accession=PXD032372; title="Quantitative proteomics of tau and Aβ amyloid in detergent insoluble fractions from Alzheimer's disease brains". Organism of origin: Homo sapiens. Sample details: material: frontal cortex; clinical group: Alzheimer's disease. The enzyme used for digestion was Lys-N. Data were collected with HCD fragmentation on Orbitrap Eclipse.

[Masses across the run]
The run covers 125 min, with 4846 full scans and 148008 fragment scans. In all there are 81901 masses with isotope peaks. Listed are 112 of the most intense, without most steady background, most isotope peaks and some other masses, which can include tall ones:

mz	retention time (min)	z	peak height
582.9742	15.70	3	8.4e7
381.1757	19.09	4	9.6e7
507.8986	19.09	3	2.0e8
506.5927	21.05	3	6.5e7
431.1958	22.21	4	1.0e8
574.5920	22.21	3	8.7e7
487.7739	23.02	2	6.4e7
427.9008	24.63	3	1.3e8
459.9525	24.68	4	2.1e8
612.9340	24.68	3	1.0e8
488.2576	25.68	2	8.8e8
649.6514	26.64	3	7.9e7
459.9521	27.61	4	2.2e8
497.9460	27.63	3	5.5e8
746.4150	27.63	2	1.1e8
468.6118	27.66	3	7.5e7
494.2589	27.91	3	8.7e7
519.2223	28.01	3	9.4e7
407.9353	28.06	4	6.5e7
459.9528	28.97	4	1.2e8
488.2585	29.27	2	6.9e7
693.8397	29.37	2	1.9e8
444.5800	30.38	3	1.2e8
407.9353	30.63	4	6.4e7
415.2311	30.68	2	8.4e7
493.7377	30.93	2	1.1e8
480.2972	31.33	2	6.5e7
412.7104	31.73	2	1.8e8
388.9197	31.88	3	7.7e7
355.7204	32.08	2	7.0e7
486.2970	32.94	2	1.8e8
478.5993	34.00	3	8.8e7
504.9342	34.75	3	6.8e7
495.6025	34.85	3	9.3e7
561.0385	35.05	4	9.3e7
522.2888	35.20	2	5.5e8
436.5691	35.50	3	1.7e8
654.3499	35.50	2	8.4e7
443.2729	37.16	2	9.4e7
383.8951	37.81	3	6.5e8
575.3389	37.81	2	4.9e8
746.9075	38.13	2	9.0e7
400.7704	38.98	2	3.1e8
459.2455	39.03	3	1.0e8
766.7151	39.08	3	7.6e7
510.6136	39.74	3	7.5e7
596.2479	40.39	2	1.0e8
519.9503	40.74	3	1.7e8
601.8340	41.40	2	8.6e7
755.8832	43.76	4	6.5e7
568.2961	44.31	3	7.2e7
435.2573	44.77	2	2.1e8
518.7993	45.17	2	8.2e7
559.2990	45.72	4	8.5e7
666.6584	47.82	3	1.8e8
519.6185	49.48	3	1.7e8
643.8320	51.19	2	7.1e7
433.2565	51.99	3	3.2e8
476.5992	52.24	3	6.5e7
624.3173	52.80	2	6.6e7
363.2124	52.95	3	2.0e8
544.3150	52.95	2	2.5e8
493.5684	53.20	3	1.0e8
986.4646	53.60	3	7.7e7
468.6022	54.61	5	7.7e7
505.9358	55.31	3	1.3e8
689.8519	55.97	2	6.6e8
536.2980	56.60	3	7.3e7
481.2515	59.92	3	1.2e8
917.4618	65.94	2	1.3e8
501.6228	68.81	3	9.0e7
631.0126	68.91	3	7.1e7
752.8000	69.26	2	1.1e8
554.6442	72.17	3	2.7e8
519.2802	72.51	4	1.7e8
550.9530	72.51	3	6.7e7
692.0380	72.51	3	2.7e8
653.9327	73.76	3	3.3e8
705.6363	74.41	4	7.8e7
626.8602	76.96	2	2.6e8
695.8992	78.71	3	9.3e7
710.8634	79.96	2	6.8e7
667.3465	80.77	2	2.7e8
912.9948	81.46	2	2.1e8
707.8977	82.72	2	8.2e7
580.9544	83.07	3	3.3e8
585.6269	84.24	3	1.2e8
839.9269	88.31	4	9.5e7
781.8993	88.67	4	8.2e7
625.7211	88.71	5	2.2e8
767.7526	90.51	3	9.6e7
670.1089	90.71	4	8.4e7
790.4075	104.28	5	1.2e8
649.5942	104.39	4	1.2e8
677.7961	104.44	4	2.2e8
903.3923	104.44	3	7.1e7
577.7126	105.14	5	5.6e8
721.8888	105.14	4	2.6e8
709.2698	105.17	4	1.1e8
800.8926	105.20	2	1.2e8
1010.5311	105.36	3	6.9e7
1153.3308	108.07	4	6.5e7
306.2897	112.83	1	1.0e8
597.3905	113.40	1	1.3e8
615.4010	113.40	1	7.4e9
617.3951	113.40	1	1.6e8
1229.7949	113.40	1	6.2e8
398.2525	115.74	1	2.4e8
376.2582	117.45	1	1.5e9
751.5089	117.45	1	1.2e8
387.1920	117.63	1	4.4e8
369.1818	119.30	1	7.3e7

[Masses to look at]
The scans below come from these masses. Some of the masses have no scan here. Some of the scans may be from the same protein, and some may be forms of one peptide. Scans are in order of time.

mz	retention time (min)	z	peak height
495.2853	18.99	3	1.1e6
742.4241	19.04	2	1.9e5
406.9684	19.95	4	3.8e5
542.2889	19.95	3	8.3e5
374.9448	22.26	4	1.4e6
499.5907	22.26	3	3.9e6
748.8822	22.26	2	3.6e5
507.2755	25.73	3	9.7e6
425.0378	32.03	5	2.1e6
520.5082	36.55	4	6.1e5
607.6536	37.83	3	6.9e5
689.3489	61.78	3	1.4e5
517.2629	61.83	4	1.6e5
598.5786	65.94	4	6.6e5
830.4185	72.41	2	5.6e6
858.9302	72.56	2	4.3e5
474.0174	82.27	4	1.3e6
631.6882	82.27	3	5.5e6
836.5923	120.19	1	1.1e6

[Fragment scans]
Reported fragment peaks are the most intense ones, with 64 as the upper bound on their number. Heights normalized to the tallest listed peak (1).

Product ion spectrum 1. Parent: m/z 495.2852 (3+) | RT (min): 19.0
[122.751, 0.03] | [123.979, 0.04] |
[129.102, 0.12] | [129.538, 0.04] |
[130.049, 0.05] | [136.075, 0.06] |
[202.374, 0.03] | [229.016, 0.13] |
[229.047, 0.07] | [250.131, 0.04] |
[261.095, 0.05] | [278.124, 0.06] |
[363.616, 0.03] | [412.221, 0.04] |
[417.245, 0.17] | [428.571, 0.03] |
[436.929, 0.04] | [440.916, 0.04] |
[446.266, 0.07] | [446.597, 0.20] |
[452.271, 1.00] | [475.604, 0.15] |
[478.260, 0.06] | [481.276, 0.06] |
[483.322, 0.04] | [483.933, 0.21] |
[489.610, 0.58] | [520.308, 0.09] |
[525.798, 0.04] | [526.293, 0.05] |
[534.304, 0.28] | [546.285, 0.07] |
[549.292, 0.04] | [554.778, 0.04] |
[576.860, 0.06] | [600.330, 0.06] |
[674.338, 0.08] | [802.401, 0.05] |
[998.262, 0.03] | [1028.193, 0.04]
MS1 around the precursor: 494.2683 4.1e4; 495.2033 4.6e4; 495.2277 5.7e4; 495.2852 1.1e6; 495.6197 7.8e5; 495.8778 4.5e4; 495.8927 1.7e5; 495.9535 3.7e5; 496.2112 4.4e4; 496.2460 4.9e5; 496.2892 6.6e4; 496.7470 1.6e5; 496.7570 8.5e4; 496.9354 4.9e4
Interpretation: KRRLQQQELRE
Conf.: secure, 99%
From: Kinesin-like protein KIF2A (KIF2A, O00139)
Interpreted peaks:
mz,ion
130.049,y1-H2O
417.245,y3
489.610,p-NH3³⁺
534.304,b8²⁺
546.285,y4
600.330,y9²⁺
674.338,y5
802.401,y6

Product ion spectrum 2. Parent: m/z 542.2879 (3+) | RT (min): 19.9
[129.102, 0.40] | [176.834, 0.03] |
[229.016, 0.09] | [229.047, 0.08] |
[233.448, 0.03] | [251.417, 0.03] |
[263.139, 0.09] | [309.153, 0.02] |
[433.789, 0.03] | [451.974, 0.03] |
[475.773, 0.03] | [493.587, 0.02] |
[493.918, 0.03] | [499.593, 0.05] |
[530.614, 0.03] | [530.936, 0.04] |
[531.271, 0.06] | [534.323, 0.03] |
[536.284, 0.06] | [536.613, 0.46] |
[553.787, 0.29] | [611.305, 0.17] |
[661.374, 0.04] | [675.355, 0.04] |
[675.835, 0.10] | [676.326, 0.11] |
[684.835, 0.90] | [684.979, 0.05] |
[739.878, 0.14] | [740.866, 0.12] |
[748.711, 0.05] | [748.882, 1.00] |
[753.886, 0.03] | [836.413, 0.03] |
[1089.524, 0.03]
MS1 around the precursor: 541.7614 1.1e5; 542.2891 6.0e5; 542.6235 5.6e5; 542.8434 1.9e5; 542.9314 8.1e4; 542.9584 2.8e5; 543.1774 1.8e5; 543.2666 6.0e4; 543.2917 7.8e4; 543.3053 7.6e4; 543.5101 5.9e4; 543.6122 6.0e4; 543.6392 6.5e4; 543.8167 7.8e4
Interpretation: KKFDSSRDRNKPF
Conf.: secure, 99%
From: Peptidyl-prolyl cis-trans isomerase FKBP1A (FKBP1A, P62942) (or a close relative)
Interpreted peaks:
mz,ion
129.102,b2²⁺
263.139,y2
499.593,y12³⁺
536.284,p-H2O³⁺
536.613,p-NH3³⁺
553.787,y9²⁺
611.305,y10²⁺
661.374,y5
675.835,y11-H2O²⁺
676.326,b6-NH3
684.835,y11²⁺
739.878,y12-H2O²⁺
748.882,y12²⁺

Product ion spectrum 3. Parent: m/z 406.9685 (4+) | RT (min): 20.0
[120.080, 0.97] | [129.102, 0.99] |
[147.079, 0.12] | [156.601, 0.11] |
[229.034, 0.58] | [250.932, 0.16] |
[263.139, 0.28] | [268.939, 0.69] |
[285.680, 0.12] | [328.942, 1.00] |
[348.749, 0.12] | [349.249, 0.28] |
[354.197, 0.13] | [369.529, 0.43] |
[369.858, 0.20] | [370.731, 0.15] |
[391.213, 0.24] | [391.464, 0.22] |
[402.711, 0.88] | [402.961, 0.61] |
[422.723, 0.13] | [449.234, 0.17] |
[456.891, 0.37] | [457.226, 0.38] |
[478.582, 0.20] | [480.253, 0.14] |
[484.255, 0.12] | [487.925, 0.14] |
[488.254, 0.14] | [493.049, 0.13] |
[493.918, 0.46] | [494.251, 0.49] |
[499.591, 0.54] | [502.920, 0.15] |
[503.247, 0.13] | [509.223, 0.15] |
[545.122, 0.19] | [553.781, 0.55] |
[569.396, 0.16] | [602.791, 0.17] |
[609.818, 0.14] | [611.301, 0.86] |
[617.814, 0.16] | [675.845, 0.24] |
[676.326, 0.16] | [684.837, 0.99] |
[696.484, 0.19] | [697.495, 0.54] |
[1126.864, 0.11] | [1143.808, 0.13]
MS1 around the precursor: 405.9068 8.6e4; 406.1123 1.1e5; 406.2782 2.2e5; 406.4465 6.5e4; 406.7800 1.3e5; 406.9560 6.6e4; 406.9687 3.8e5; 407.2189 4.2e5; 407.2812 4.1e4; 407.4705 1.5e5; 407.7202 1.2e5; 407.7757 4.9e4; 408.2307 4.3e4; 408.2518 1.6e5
Same neutral mass as scan 2, in a different charge state and at about the same time. Shared peaks include scan 2's b2²⁺, y2, y9²⁺, y10²⁺, y11²⁺ and y12³⁺.
Interpretation: KKFDSSRDRNKPF
Conf.: secure, 99%
From: Peptidyl-prolyl cis-trans isomerase FKBP1A (FKBP1A, P62942) (or a close relative)
Interpreted peaks:
mz,ion
120.080,immonium F
129.102,b2²⁺
263.139,y2
369.529,y9³⁺
402.711,p-NH3⁴⁺
402.961,p-NH3⁴⁺ isotope
456.891,y11³⁺
457.226,y11³⁺ isotope
488.254,y4-NH3
499.591,y12³⁺
553.781,y9²⁺
602.791,y10-NH3²⁺
611.301,y10²⁺
617.814,b10²⁺
676.326,b6-NH3
684.837,y11²⁺

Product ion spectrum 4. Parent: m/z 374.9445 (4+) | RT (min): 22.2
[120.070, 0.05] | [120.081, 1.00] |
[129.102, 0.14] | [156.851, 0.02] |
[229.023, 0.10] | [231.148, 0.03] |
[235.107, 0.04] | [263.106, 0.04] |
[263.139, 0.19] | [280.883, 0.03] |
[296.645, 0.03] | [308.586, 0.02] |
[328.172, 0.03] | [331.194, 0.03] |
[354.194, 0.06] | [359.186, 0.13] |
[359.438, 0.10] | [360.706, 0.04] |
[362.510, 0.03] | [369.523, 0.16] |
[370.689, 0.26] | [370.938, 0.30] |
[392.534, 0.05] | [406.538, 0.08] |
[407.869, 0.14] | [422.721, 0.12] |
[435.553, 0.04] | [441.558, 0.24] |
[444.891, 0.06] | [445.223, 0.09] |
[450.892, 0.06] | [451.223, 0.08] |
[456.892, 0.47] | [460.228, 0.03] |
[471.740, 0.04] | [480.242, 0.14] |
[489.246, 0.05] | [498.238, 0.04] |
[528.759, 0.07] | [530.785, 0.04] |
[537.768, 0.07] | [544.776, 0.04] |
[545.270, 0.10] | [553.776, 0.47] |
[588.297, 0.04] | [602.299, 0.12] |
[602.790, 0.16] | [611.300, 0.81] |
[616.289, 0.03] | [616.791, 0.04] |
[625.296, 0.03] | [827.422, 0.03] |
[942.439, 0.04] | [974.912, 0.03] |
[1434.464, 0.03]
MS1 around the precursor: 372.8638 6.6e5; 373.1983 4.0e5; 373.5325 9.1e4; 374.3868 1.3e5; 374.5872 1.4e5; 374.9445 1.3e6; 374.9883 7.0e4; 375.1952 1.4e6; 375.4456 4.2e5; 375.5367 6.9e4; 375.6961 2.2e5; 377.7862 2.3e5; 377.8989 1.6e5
Compared with scan 2, this peptide measures about 128.09 Da lighter. The peaks in common include scan 2's y2 and y10²⁺. Moved by the same mass, divided by the ion's charge: that scan's y12³⁺ to 456.892 (y11³⁺ here).
Interpretation: KFDSSRDRNKPF
Conf.: probable, 90%
From: Peptidyl-prolyl cis-trans isomerase FKBP1A (FKBP1A, P62942) (or a close relative)
Interpreted peaks:
mz,ion
120.081,immonium F
263.139,y2
331.194,y5²⁺
369.523,b9³⁺
370.689,p-NH3⁴⁺
370.938,p-NH3⁴⁺ isotope
407.869,y10³⁺
456.892,y11³⁺
545.270,y9-NH3²⁺
553.776,b9²⁺
602.299,y10-H2O²⁺
602.790,y10-NH3²⁺
611.300,y10²⁺

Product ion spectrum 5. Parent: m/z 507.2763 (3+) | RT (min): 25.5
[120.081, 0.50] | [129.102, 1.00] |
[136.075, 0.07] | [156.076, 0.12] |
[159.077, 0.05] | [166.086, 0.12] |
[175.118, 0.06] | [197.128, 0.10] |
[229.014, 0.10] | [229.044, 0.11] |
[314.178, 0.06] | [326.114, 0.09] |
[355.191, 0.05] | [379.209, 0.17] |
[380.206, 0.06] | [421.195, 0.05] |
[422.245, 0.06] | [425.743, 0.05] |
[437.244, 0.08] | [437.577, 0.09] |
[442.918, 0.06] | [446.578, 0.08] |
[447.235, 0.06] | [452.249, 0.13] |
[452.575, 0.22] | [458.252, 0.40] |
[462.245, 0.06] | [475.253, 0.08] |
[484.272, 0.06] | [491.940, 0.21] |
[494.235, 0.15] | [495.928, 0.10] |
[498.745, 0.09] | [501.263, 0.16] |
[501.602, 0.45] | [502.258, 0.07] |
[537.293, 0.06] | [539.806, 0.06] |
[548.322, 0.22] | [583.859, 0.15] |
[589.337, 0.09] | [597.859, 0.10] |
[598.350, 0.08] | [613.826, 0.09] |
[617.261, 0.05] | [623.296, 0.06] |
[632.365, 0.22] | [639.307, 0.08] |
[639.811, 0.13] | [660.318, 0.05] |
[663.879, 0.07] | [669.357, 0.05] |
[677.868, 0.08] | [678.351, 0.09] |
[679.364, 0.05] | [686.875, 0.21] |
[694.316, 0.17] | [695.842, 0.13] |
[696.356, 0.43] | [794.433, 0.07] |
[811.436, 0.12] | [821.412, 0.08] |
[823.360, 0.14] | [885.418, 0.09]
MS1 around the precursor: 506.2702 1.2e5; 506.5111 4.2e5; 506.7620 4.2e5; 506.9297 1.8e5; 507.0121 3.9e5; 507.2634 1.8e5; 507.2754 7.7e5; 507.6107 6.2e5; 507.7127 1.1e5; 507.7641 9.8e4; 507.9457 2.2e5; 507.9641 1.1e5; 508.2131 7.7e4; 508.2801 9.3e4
Interpretation: KLRNPSDRKVC(+57.02)F
Conf.: secure, 99%
From: Vesicle-associated membrane protein-associated protein A (VAPA, Q9P0L0)
Interpreted peaks:
mz,ion
120.081,immonium F
166.086,y1
326.114,y2
355.191,y5²⁺
484.272,b8²⁺
501.263,p-H2O³⁺
501.602,p-NH3³⁺
539.806,b9-NH3²⁺
548.322,b9²⁺
589.337,b10-NH3²⁺
597.859,b10²⁺
639.811,y10²⁺
669.357,b11-NH3²⁺
677.868,b11²⁺
696.356,y11²⁺
811.436,b7

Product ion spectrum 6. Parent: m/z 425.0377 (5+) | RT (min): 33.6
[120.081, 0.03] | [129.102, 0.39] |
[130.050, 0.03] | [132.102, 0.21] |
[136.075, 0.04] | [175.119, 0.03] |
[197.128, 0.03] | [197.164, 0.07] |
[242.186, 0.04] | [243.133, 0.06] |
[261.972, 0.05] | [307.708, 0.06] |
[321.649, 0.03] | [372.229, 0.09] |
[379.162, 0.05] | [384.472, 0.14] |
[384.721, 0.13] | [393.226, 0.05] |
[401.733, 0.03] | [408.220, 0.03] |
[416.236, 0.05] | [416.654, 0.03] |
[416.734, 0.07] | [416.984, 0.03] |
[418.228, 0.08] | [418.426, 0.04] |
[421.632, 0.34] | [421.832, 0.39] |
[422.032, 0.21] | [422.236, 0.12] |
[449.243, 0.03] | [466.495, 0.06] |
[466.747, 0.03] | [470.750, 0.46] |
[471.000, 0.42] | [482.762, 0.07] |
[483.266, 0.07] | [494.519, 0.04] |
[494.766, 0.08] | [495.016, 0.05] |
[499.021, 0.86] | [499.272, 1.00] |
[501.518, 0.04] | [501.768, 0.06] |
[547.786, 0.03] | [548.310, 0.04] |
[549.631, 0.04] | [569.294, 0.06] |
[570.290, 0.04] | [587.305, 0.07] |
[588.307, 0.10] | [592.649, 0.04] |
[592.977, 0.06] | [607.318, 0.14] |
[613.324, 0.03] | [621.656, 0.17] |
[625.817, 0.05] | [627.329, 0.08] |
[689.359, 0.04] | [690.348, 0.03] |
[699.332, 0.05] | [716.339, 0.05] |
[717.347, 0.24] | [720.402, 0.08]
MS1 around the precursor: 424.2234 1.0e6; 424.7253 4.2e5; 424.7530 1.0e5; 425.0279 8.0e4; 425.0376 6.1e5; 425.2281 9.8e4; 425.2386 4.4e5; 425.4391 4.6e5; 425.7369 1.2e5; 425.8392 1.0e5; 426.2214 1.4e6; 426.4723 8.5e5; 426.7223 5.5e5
Interpretation: KLSEENRHLRDEGLRLR
Conf.: probable, 90%
From: Vesicle-associated membrane protein-associated protein A (VAPA, Q9P0L0)
Interpreted peaks:
mz,ion
175.119,y1
242.186,b2
307.708,y5²⁺
372.229,y6²⁺
421.632,p-NH3⁵⁺
421.832,p-NH3⁵⁺ isotope
422.032,p-NH3⁵⁺ 2nd isotope
422.236,p-NH3⁵⁺ 3rd isotope
569.294,b5-H2O
587.305,b5
627.329,y15³⁺

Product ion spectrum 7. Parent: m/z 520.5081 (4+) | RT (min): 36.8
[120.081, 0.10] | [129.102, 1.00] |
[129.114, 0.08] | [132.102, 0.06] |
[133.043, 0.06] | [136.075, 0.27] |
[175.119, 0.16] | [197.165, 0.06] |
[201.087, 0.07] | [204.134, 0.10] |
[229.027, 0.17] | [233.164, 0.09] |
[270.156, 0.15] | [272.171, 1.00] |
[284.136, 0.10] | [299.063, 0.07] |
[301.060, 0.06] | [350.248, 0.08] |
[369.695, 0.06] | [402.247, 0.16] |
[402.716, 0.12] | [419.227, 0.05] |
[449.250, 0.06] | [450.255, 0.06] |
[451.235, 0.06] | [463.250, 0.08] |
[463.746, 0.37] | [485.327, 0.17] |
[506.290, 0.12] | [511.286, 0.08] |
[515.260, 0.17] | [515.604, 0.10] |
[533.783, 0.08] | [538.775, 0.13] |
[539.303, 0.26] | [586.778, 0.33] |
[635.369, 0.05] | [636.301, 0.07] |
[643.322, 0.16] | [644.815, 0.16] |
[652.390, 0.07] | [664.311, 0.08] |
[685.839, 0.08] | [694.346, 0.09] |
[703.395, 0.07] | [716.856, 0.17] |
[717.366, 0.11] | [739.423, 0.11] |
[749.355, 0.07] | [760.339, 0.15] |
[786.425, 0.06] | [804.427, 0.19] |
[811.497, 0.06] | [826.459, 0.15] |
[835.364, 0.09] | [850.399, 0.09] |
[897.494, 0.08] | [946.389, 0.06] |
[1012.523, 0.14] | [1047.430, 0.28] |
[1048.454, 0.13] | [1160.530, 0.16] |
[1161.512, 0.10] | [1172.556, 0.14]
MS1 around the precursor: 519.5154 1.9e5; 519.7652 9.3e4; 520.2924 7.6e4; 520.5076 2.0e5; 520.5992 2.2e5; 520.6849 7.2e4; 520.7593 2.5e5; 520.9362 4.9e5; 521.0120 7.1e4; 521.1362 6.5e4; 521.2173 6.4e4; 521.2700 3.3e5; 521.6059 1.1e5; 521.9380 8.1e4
Interpretation: KRGQTC(+57.02)VVHYTGMLEDGK
Conf.: probable, 90%
From: Peptidyl-prolyl cis-trans isomerase FKBP1A (FKBP1A, P62942)
Interpreted peaks:
mz,ion
129.102,y1-H2O
129.114,immonium R
133.043,immonium C(cam)
136.075,immonium Y
204.134,y2
533.783,b9²⁺
685.839,b12-NH3²⁺
694.346,b12²⁺
749.355,y7
850.399,y8

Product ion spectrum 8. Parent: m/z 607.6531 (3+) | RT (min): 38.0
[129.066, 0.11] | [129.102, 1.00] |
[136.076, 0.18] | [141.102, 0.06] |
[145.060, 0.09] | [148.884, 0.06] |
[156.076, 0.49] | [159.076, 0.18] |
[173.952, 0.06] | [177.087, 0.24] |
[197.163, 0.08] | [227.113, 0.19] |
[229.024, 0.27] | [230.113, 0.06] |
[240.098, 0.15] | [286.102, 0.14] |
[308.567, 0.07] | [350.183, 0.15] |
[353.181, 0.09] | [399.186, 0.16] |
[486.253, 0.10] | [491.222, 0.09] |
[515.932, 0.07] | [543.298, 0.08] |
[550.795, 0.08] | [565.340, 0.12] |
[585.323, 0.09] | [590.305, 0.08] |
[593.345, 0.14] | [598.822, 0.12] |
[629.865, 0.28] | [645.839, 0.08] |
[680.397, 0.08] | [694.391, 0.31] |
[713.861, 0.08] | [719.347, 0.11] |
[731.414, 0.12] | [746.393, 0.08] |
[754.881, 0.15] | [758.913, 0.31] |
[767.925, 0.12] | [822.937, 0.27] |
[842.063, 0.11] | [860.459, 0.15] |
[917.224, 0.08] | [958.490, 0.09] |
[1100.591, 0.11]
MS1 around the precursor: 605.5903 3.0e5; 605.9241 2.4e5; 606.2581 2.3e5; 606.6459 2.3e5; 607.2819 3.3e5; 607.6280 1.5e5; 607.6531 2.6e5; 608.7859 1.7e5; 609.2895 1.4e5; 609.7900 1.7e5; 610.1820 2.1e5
Interpretation: KVKSFRAALQEEEQAS
Conf.: probable, 90%
From: Kinesin-like protein KIF2A (KIF2A, O00139)
Interpreted peaks:
mz,ion
159.076,y2-H2O
177.087,y2
565.340,b10²⁺
629.865,b11²⁺
694.391,b12²⁺
758.913,b13²⁺
822.937,b14²⁺

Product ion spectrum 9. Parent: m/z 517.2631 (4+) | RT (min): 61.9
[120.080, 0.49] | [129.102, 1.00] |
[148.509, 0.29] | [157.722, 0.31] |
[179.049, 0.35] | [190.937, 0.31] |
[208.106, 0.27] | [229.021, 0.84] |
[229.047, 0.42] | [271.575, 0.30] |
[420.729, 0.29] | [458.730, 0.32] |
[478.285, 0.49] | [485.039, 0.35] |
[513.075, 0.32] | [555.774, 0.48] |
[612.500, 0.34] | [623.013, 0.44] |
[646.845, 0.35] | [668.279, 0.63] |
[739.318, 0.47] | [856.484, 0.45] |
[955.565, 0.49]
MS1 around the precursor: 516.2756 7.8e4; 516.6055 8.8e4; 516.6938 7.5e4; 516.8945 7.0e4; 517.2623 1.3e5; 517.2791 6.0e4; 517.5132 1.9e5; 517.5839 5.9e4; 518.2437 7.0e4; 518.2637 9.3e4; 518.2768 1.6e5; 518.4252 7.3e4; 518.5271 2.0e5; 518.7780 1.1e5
Interpretation: KTIRDLEVVEGSAARFDC(+57.02)
Conf.: probable, 90%
From: Myosin light chain kinase, smooth muscle (MYLK, Q15746)
Interpreted peaks:
mz,ion
120.080,immonium F
179.049,y1
478.285,b8²⁺
668.279,y5
739.318,y6
856.484,b7
955.565,b8

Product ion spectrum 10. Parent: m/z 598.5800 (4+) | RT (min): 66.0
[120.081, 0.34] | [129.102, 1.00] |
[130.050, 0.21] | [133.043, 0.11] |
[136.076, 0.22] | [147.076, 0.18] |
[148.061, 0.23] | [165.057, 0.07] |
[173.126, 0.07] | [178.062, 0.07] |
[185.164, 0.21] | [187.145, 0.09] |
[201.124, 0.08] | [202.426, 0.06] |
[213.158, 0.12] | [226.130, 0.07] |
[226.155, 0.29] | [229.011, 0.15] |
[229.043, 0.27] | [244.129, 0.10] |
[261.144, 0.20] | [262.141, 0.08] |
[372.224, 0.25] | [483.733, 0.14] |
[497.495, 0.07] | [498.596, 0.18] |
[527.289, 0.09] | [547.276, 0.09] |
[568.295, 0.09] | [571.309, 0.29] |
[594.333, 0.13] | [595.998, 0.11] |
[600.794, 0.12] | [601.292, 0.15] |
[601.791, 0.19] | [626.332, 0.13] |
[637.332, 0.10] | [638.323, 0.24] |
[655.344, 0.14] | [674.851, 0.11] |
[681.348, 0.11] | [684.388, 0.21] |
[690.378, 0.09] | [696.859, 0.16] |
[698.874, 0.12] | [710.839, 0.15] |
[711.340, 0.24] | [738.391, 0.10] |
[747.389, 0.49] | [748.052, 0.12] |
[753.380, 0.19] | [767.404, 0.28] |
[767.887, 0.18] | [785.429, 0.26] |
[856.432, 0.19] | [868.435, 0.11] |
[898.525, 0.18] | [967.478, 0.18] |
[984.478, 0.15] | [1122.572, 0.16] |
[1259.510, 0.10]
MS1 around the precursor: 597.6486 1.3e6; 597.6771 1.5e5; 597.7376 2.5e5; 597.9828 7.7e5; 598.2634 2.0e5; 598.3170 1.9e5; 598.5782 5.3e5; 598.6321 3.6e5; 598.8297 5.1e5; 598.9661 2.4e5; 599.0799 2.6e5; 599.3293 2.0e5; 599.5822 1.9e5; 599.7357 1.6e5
Interpretation: KDLDVITIPSKDVVMVHEPKQ
Conf.: secure, 99%
From: Kinesin-like protein KIF2A (KIF2A, O00139)
Interpreted peaks:
mz,ion
130.050,y1-NH3
147.076,y1
244.129,b2
372.224,y3
498.596,y13³⁺
571.309,b5
638.323,y5
655.344,y11²⁺
684.388,b6
698.874,y12²⁺
738.391,y13-H2O²⁺
747.389,y13²⁺
868.435,y7
898.525,b8

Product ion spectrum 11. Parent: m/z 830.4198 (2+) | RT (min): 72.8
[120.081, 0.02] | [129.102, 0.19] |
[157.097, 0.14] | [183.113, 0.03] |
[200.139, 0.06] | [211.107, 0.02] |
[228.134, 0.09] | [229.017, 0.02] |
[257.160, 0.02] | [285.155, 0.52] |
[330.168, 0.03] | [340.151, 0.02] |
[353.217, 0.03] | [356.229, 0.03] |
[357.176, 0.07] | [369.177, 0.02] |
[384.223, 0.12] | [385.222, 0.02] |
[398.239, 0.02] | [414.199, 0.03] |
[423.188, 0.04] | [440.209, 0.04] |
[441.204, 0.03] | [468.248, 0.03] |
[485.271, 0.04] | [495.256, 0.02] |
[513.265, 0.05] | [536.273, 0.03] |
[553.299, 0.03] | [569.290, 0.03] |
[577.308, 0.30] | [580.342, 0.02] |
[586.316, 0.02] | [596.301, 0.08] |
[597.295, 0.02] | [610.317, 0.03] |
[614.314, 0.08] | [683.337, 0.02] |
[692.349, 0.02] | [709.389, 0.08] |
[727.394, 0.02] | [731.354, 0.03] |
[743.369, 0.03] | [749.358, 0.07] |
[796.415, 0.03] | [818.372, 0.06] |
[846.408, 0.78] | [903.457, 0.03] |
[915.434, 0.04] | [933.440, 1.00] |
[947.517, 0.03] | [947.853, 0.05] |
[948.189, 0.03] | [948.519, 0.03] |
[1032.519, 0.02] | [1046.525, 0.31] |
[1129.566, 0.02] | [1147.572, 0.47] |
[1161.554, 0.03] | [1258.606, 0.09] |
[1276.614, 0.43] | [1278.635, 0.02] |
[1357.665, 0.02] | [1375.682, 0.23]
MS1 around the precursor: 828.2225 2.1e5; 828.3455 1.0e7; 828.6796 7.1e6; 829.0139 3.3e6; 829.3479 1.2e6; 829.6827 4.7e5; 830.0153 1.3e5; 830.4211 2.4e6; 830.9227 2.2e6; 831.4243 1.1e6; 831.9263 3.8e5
Interpretation: GVQVETISPGDGRTFP
Conf.: secure, 99%
From: Peptidyl-prolyl cis-trans isomerase FKBP1A (FKBP1A, P62942)
Interpreted peaks:
mz,ion
120.081,immonium F
129.102,a2
157.097,b2
200.139,int(VQ-CO)
228.134,int(VQ)
257.160,a3
285.155,b3
330.168,int(VET)
356.229,a4
357.176,int(QVE)
384.223,b4
485.271,a5
495.256,b5-H2O
513.265,b5
577.308,y5
586.316,a6
596.301,b6-H2O
614.314,b6
709.389,b7-H2O
727.394,b7
743.369,y14-H2O²⁺
749.358,y7
796.415,b8-H2O
846.408,y8
915.434,y9-H2O
933.440,y9
1046.525,y10
1129.566,y11-H2O
1147.572,y11
1258.606,y12-H2O
1276.614,y12
1278.635,b13-H2O
1357.665,y13-H2O
1375.682,y13

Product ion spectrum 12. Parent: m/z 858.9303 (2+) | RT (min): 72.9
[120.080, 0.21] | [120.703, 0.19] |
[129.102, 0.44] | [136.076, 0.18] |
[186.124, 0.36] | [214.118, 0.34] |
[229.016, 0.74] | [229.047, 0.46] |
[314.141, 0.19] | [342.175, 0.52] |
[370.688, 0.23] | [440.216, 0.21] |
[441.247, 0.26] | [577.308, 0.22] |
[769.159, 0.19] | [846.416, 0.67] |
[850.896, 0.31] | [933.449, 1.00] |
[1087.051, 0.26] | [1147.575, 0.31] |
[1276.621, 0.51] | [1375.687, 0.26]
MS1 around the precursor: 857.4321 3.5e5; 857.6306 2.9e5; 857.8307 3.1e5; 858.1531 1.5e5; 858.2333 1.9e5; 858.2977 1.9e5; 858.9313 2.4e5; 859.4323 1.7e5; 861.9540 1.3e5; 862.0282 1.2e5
Interpretation: (+57.02)-GVQVETISPGDGRTFP
Conf.: outside chance, 35%
Lower-ranked matches: none of these, favoured, 65%
From: Peptidyl-prolyl cis-trans isomerase FKBP1A (FKBP1A, P62942), if the peptide is right
Interpreted peaks:
mz,ion
120.080,immonium F
186.124,a2
214.118,b2
342.175,b3
441.247,b4
577.308,y5
846.416,y8
933.449,y9
1147.575,y11
1276.621,y12
1375.687,y13

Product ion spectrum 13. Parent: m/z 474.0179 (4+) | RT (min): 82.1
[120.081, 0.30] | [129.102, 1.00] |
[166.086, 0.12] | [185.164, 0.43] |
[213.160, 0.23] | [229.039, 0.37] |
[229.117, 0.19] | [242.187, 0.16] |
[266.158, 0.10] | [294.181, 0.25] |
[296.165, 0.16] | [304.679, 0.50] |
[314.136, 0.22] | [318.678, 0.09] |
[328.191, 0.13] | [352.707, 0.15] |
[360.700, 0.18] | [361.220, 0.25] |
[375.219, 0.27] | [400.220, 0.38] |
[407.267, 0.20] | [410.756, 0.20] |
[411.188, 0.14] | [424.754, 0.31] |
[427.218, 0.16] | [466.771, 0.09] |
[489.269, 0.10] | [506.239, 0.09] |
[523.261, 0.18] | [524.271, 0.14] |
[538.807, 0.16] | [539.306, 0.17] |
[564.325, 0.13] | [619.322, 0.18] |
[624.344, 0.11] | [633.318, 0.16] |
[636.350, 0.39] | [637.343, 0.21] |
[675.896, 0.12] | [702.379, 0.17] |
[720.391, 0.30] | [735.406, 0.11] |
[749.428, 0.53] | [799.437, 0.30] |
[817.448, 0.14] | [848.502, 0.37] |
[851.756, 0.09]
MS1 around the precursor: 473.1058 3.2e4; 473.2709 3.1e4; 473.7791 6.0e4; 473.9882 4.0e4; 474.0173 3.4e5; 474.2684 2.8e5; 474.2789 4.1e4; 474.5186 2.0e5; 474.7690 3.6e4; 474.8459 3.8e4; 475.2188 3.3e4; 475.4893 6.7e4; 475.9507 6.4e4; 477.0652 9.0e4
Interpretation: KHEQILVLDPPTDLKF
Conf.: secure, 99%
From: Vesicle-associated membrane protein-associated protein A (VAPA, Q9P0L0)
Interpreted peaks:
mz,ion
120.081,immonium F
166.086,y1
185.164,int(LV-CO)
213.160,int(LV)
229.117,int(LD)
242.187,int(LK)
266.158,b2
294.181,y2
314.136,int(PTD)
318.678,b5²⁺
360.700,y6²⁺
375.219,b6²⁺
400.220,y7-H2O²⁺
407.267,y3
411.188,int(DPPT)
424.754,b7²⁺
427.218,int(PTDL)
506.239,b4-NH3
523.261,b4
524.271,int(PPTDL)
538.807,b9²⁺
539.306,b9²⁺ isotope
619.322,b5-NH3
636.350,b5
702.379,y6-H2O
720.391,y6
749.428,b6
799.437,y7-H2O
817.448,y7
848.502,b7

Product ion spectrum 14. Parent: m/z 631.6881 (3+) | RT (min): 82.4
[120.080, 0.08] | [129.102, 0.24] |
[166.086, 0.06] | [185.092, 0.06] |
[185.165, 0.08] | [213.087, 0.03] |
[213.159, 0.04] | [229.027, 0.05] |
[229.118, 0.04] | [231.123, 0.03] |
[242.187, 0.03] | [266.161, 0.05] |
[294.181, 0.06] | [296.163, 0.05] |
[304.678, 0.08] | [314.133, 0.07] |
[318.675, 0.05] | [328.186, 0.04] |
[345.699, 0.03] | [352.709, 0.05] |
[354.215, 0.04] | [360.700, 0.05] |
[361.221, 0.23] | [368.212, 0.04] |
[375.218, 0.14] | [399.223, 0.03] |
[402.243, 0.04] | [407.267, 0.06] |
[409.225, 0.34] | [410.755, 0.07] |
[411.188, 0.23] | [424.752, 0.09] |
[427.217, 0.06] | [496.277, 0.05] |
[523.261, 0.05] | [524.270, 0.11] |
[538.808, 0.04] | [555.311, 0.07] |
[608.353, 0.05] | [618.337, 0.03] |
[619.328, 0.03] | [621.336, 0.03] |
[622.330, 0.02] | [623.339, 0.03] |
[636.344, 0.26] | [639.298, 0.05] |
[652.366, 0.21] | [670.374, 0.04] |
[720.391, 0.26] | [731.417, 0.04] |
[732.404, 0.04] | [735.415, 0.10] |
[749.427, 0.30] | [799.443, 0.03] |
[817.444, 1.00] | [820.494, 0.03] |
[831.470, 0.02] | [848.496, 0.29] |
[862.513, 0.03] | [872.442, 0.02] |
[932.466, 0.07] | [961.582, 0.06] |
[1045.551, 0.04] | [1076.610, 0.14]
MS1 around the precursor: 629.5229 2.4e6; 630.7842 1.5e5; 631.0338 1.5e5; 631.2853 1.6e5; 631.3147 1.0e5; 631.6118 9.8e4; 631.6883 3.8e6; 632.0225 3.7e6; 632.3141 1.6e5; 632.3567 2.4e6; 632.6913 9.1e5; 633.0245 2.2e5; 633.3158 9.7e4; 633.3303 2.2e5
The same neutral mass as scan 13, in a different charge state and at about the same time. Recurring here: scan 13's b7²⁺, b9²⁺, y1, y2, y3, y6, y6²⁺ and y7.
Interpretation: KHEQILVLDPPTDLKF
Conf.: secure, 99%
From: Vesicle-associated membrane protein-associated protein A (VAPA, Q9P0L0)
Interpreted peaks:
mz,ion
120.080,immonium F
166.086,y1
185.092,int(DP-CO)
185.165,int(LV-CO)
213.087,int(DP)
213.159,int(LV)
229.118,int(LD)
242.187,int(LK)
266.161,b2
294.181,y2
296.163,int(PPT)
314.133,int(PTD)
318.675,b5²⁺
328.186,int(VLD)
360.700,y6²⁺
375.218,b6²⁺
407.267,y3
409.225,y7²⁺
411.188,int(DPPT)
424.752,b7²⁺
427.217,int(PTDL)
523.261,b4
524.270,int(PPTDL)
538.808,b9²⁺
555.311,int(PTDLK)
608.353,a5
618.337,b5-H2O
623.339,y5
636.344,b5
652.366,int(PPTDLK)
720.391,y6
731.417,b6-H2O
732.404,b6-NH3
749.427,b6
817.444,y7
831.470,b7-NH3
848.496,b7
932.466,y8
961.582,b8
1045.551,y9
1076.610,b9

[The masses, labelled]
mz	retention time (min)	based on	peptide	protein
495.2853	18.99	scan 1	KRRLQQQELRE	KIF2A
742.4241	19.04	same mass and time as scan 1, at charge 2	KRRLQQQELRE	KIF2A
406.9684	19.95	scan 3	KKFDSSRDRNKPF	FKBP1A (or a close relative)
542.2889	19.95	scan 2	KKFDSSRDRNKPF	FKBP1A (or a close relative)
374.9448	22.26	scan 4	KFDSSRDRNKPF	FKBP1A (or a close relative)
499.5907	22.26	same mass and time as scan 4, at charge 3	KFDSSRDRNKPF	FKBP1A (or a close relative)
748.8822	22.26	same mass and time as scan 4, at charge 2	KFDSSRDRNKPF	FKBP1A (or a close relative)
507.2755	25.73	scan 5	KLRNPSDRKVC(+57.02)F	VAPA
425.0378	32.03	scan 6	KLSEENRHLRDEGLRLR	VAPA
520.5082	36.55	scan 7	KRGQTC(+57.02)VVHYTGMLEDGK	FKBP1A
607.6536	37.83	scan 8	KVKSFRAALQEEEQAS	KIF2A
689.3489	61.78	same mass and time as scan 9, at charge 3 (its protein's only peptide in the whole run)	KTIRDLEVVEGSAARFDC(+57.02)	MYLK (rests on one peptide)
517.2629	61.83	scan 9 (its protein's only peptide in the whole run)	KTIRDLEVVEGSAARFDC(+57.02)	MYLK (rests on one peptide)
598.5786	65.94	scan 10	KDLDVITIPSKDVVMVHEPKQ	KIF2A
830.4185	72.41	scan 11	GVQVETISPGDGRTFP	FKBP1A
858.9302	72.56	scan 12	(+57.02)-GVQVETISPGDGRTFP (only a guess)	FKBP1A, if the peptide is right
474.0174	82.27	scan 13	KHEQILVLDPPTDLKF	VAPA
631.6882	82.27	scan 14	KHEQILVLDPPTDLKF	VAPA
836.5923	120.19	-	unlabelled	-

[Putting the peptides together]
- Scans 1, 8 and 10: 3 peptides of Kinesin-like protein KIF2A (KIF2A, O00139). These scans cover residues 172-182, 241-261 and 680-695 of its 706 residues.
- Scans 2, 3, 4, 7 and 11: 4 peptides of Peptidyl-prolyl cis-trans isomerase FKBP1A (FKBP1A, P62942). These scans cover residues 2-47 of its 108 residues. 2 of the peptides could also come from a close relative. Scan 12 may belong here too.
- Scans 5, 6, 13 and 14: 3 peptides of Vesicle-associated membrane protein-associated protein A (VAPA, Q9P0L0). These scans cover residues 10-25, 38-49 and 188-204 of its 249 residues.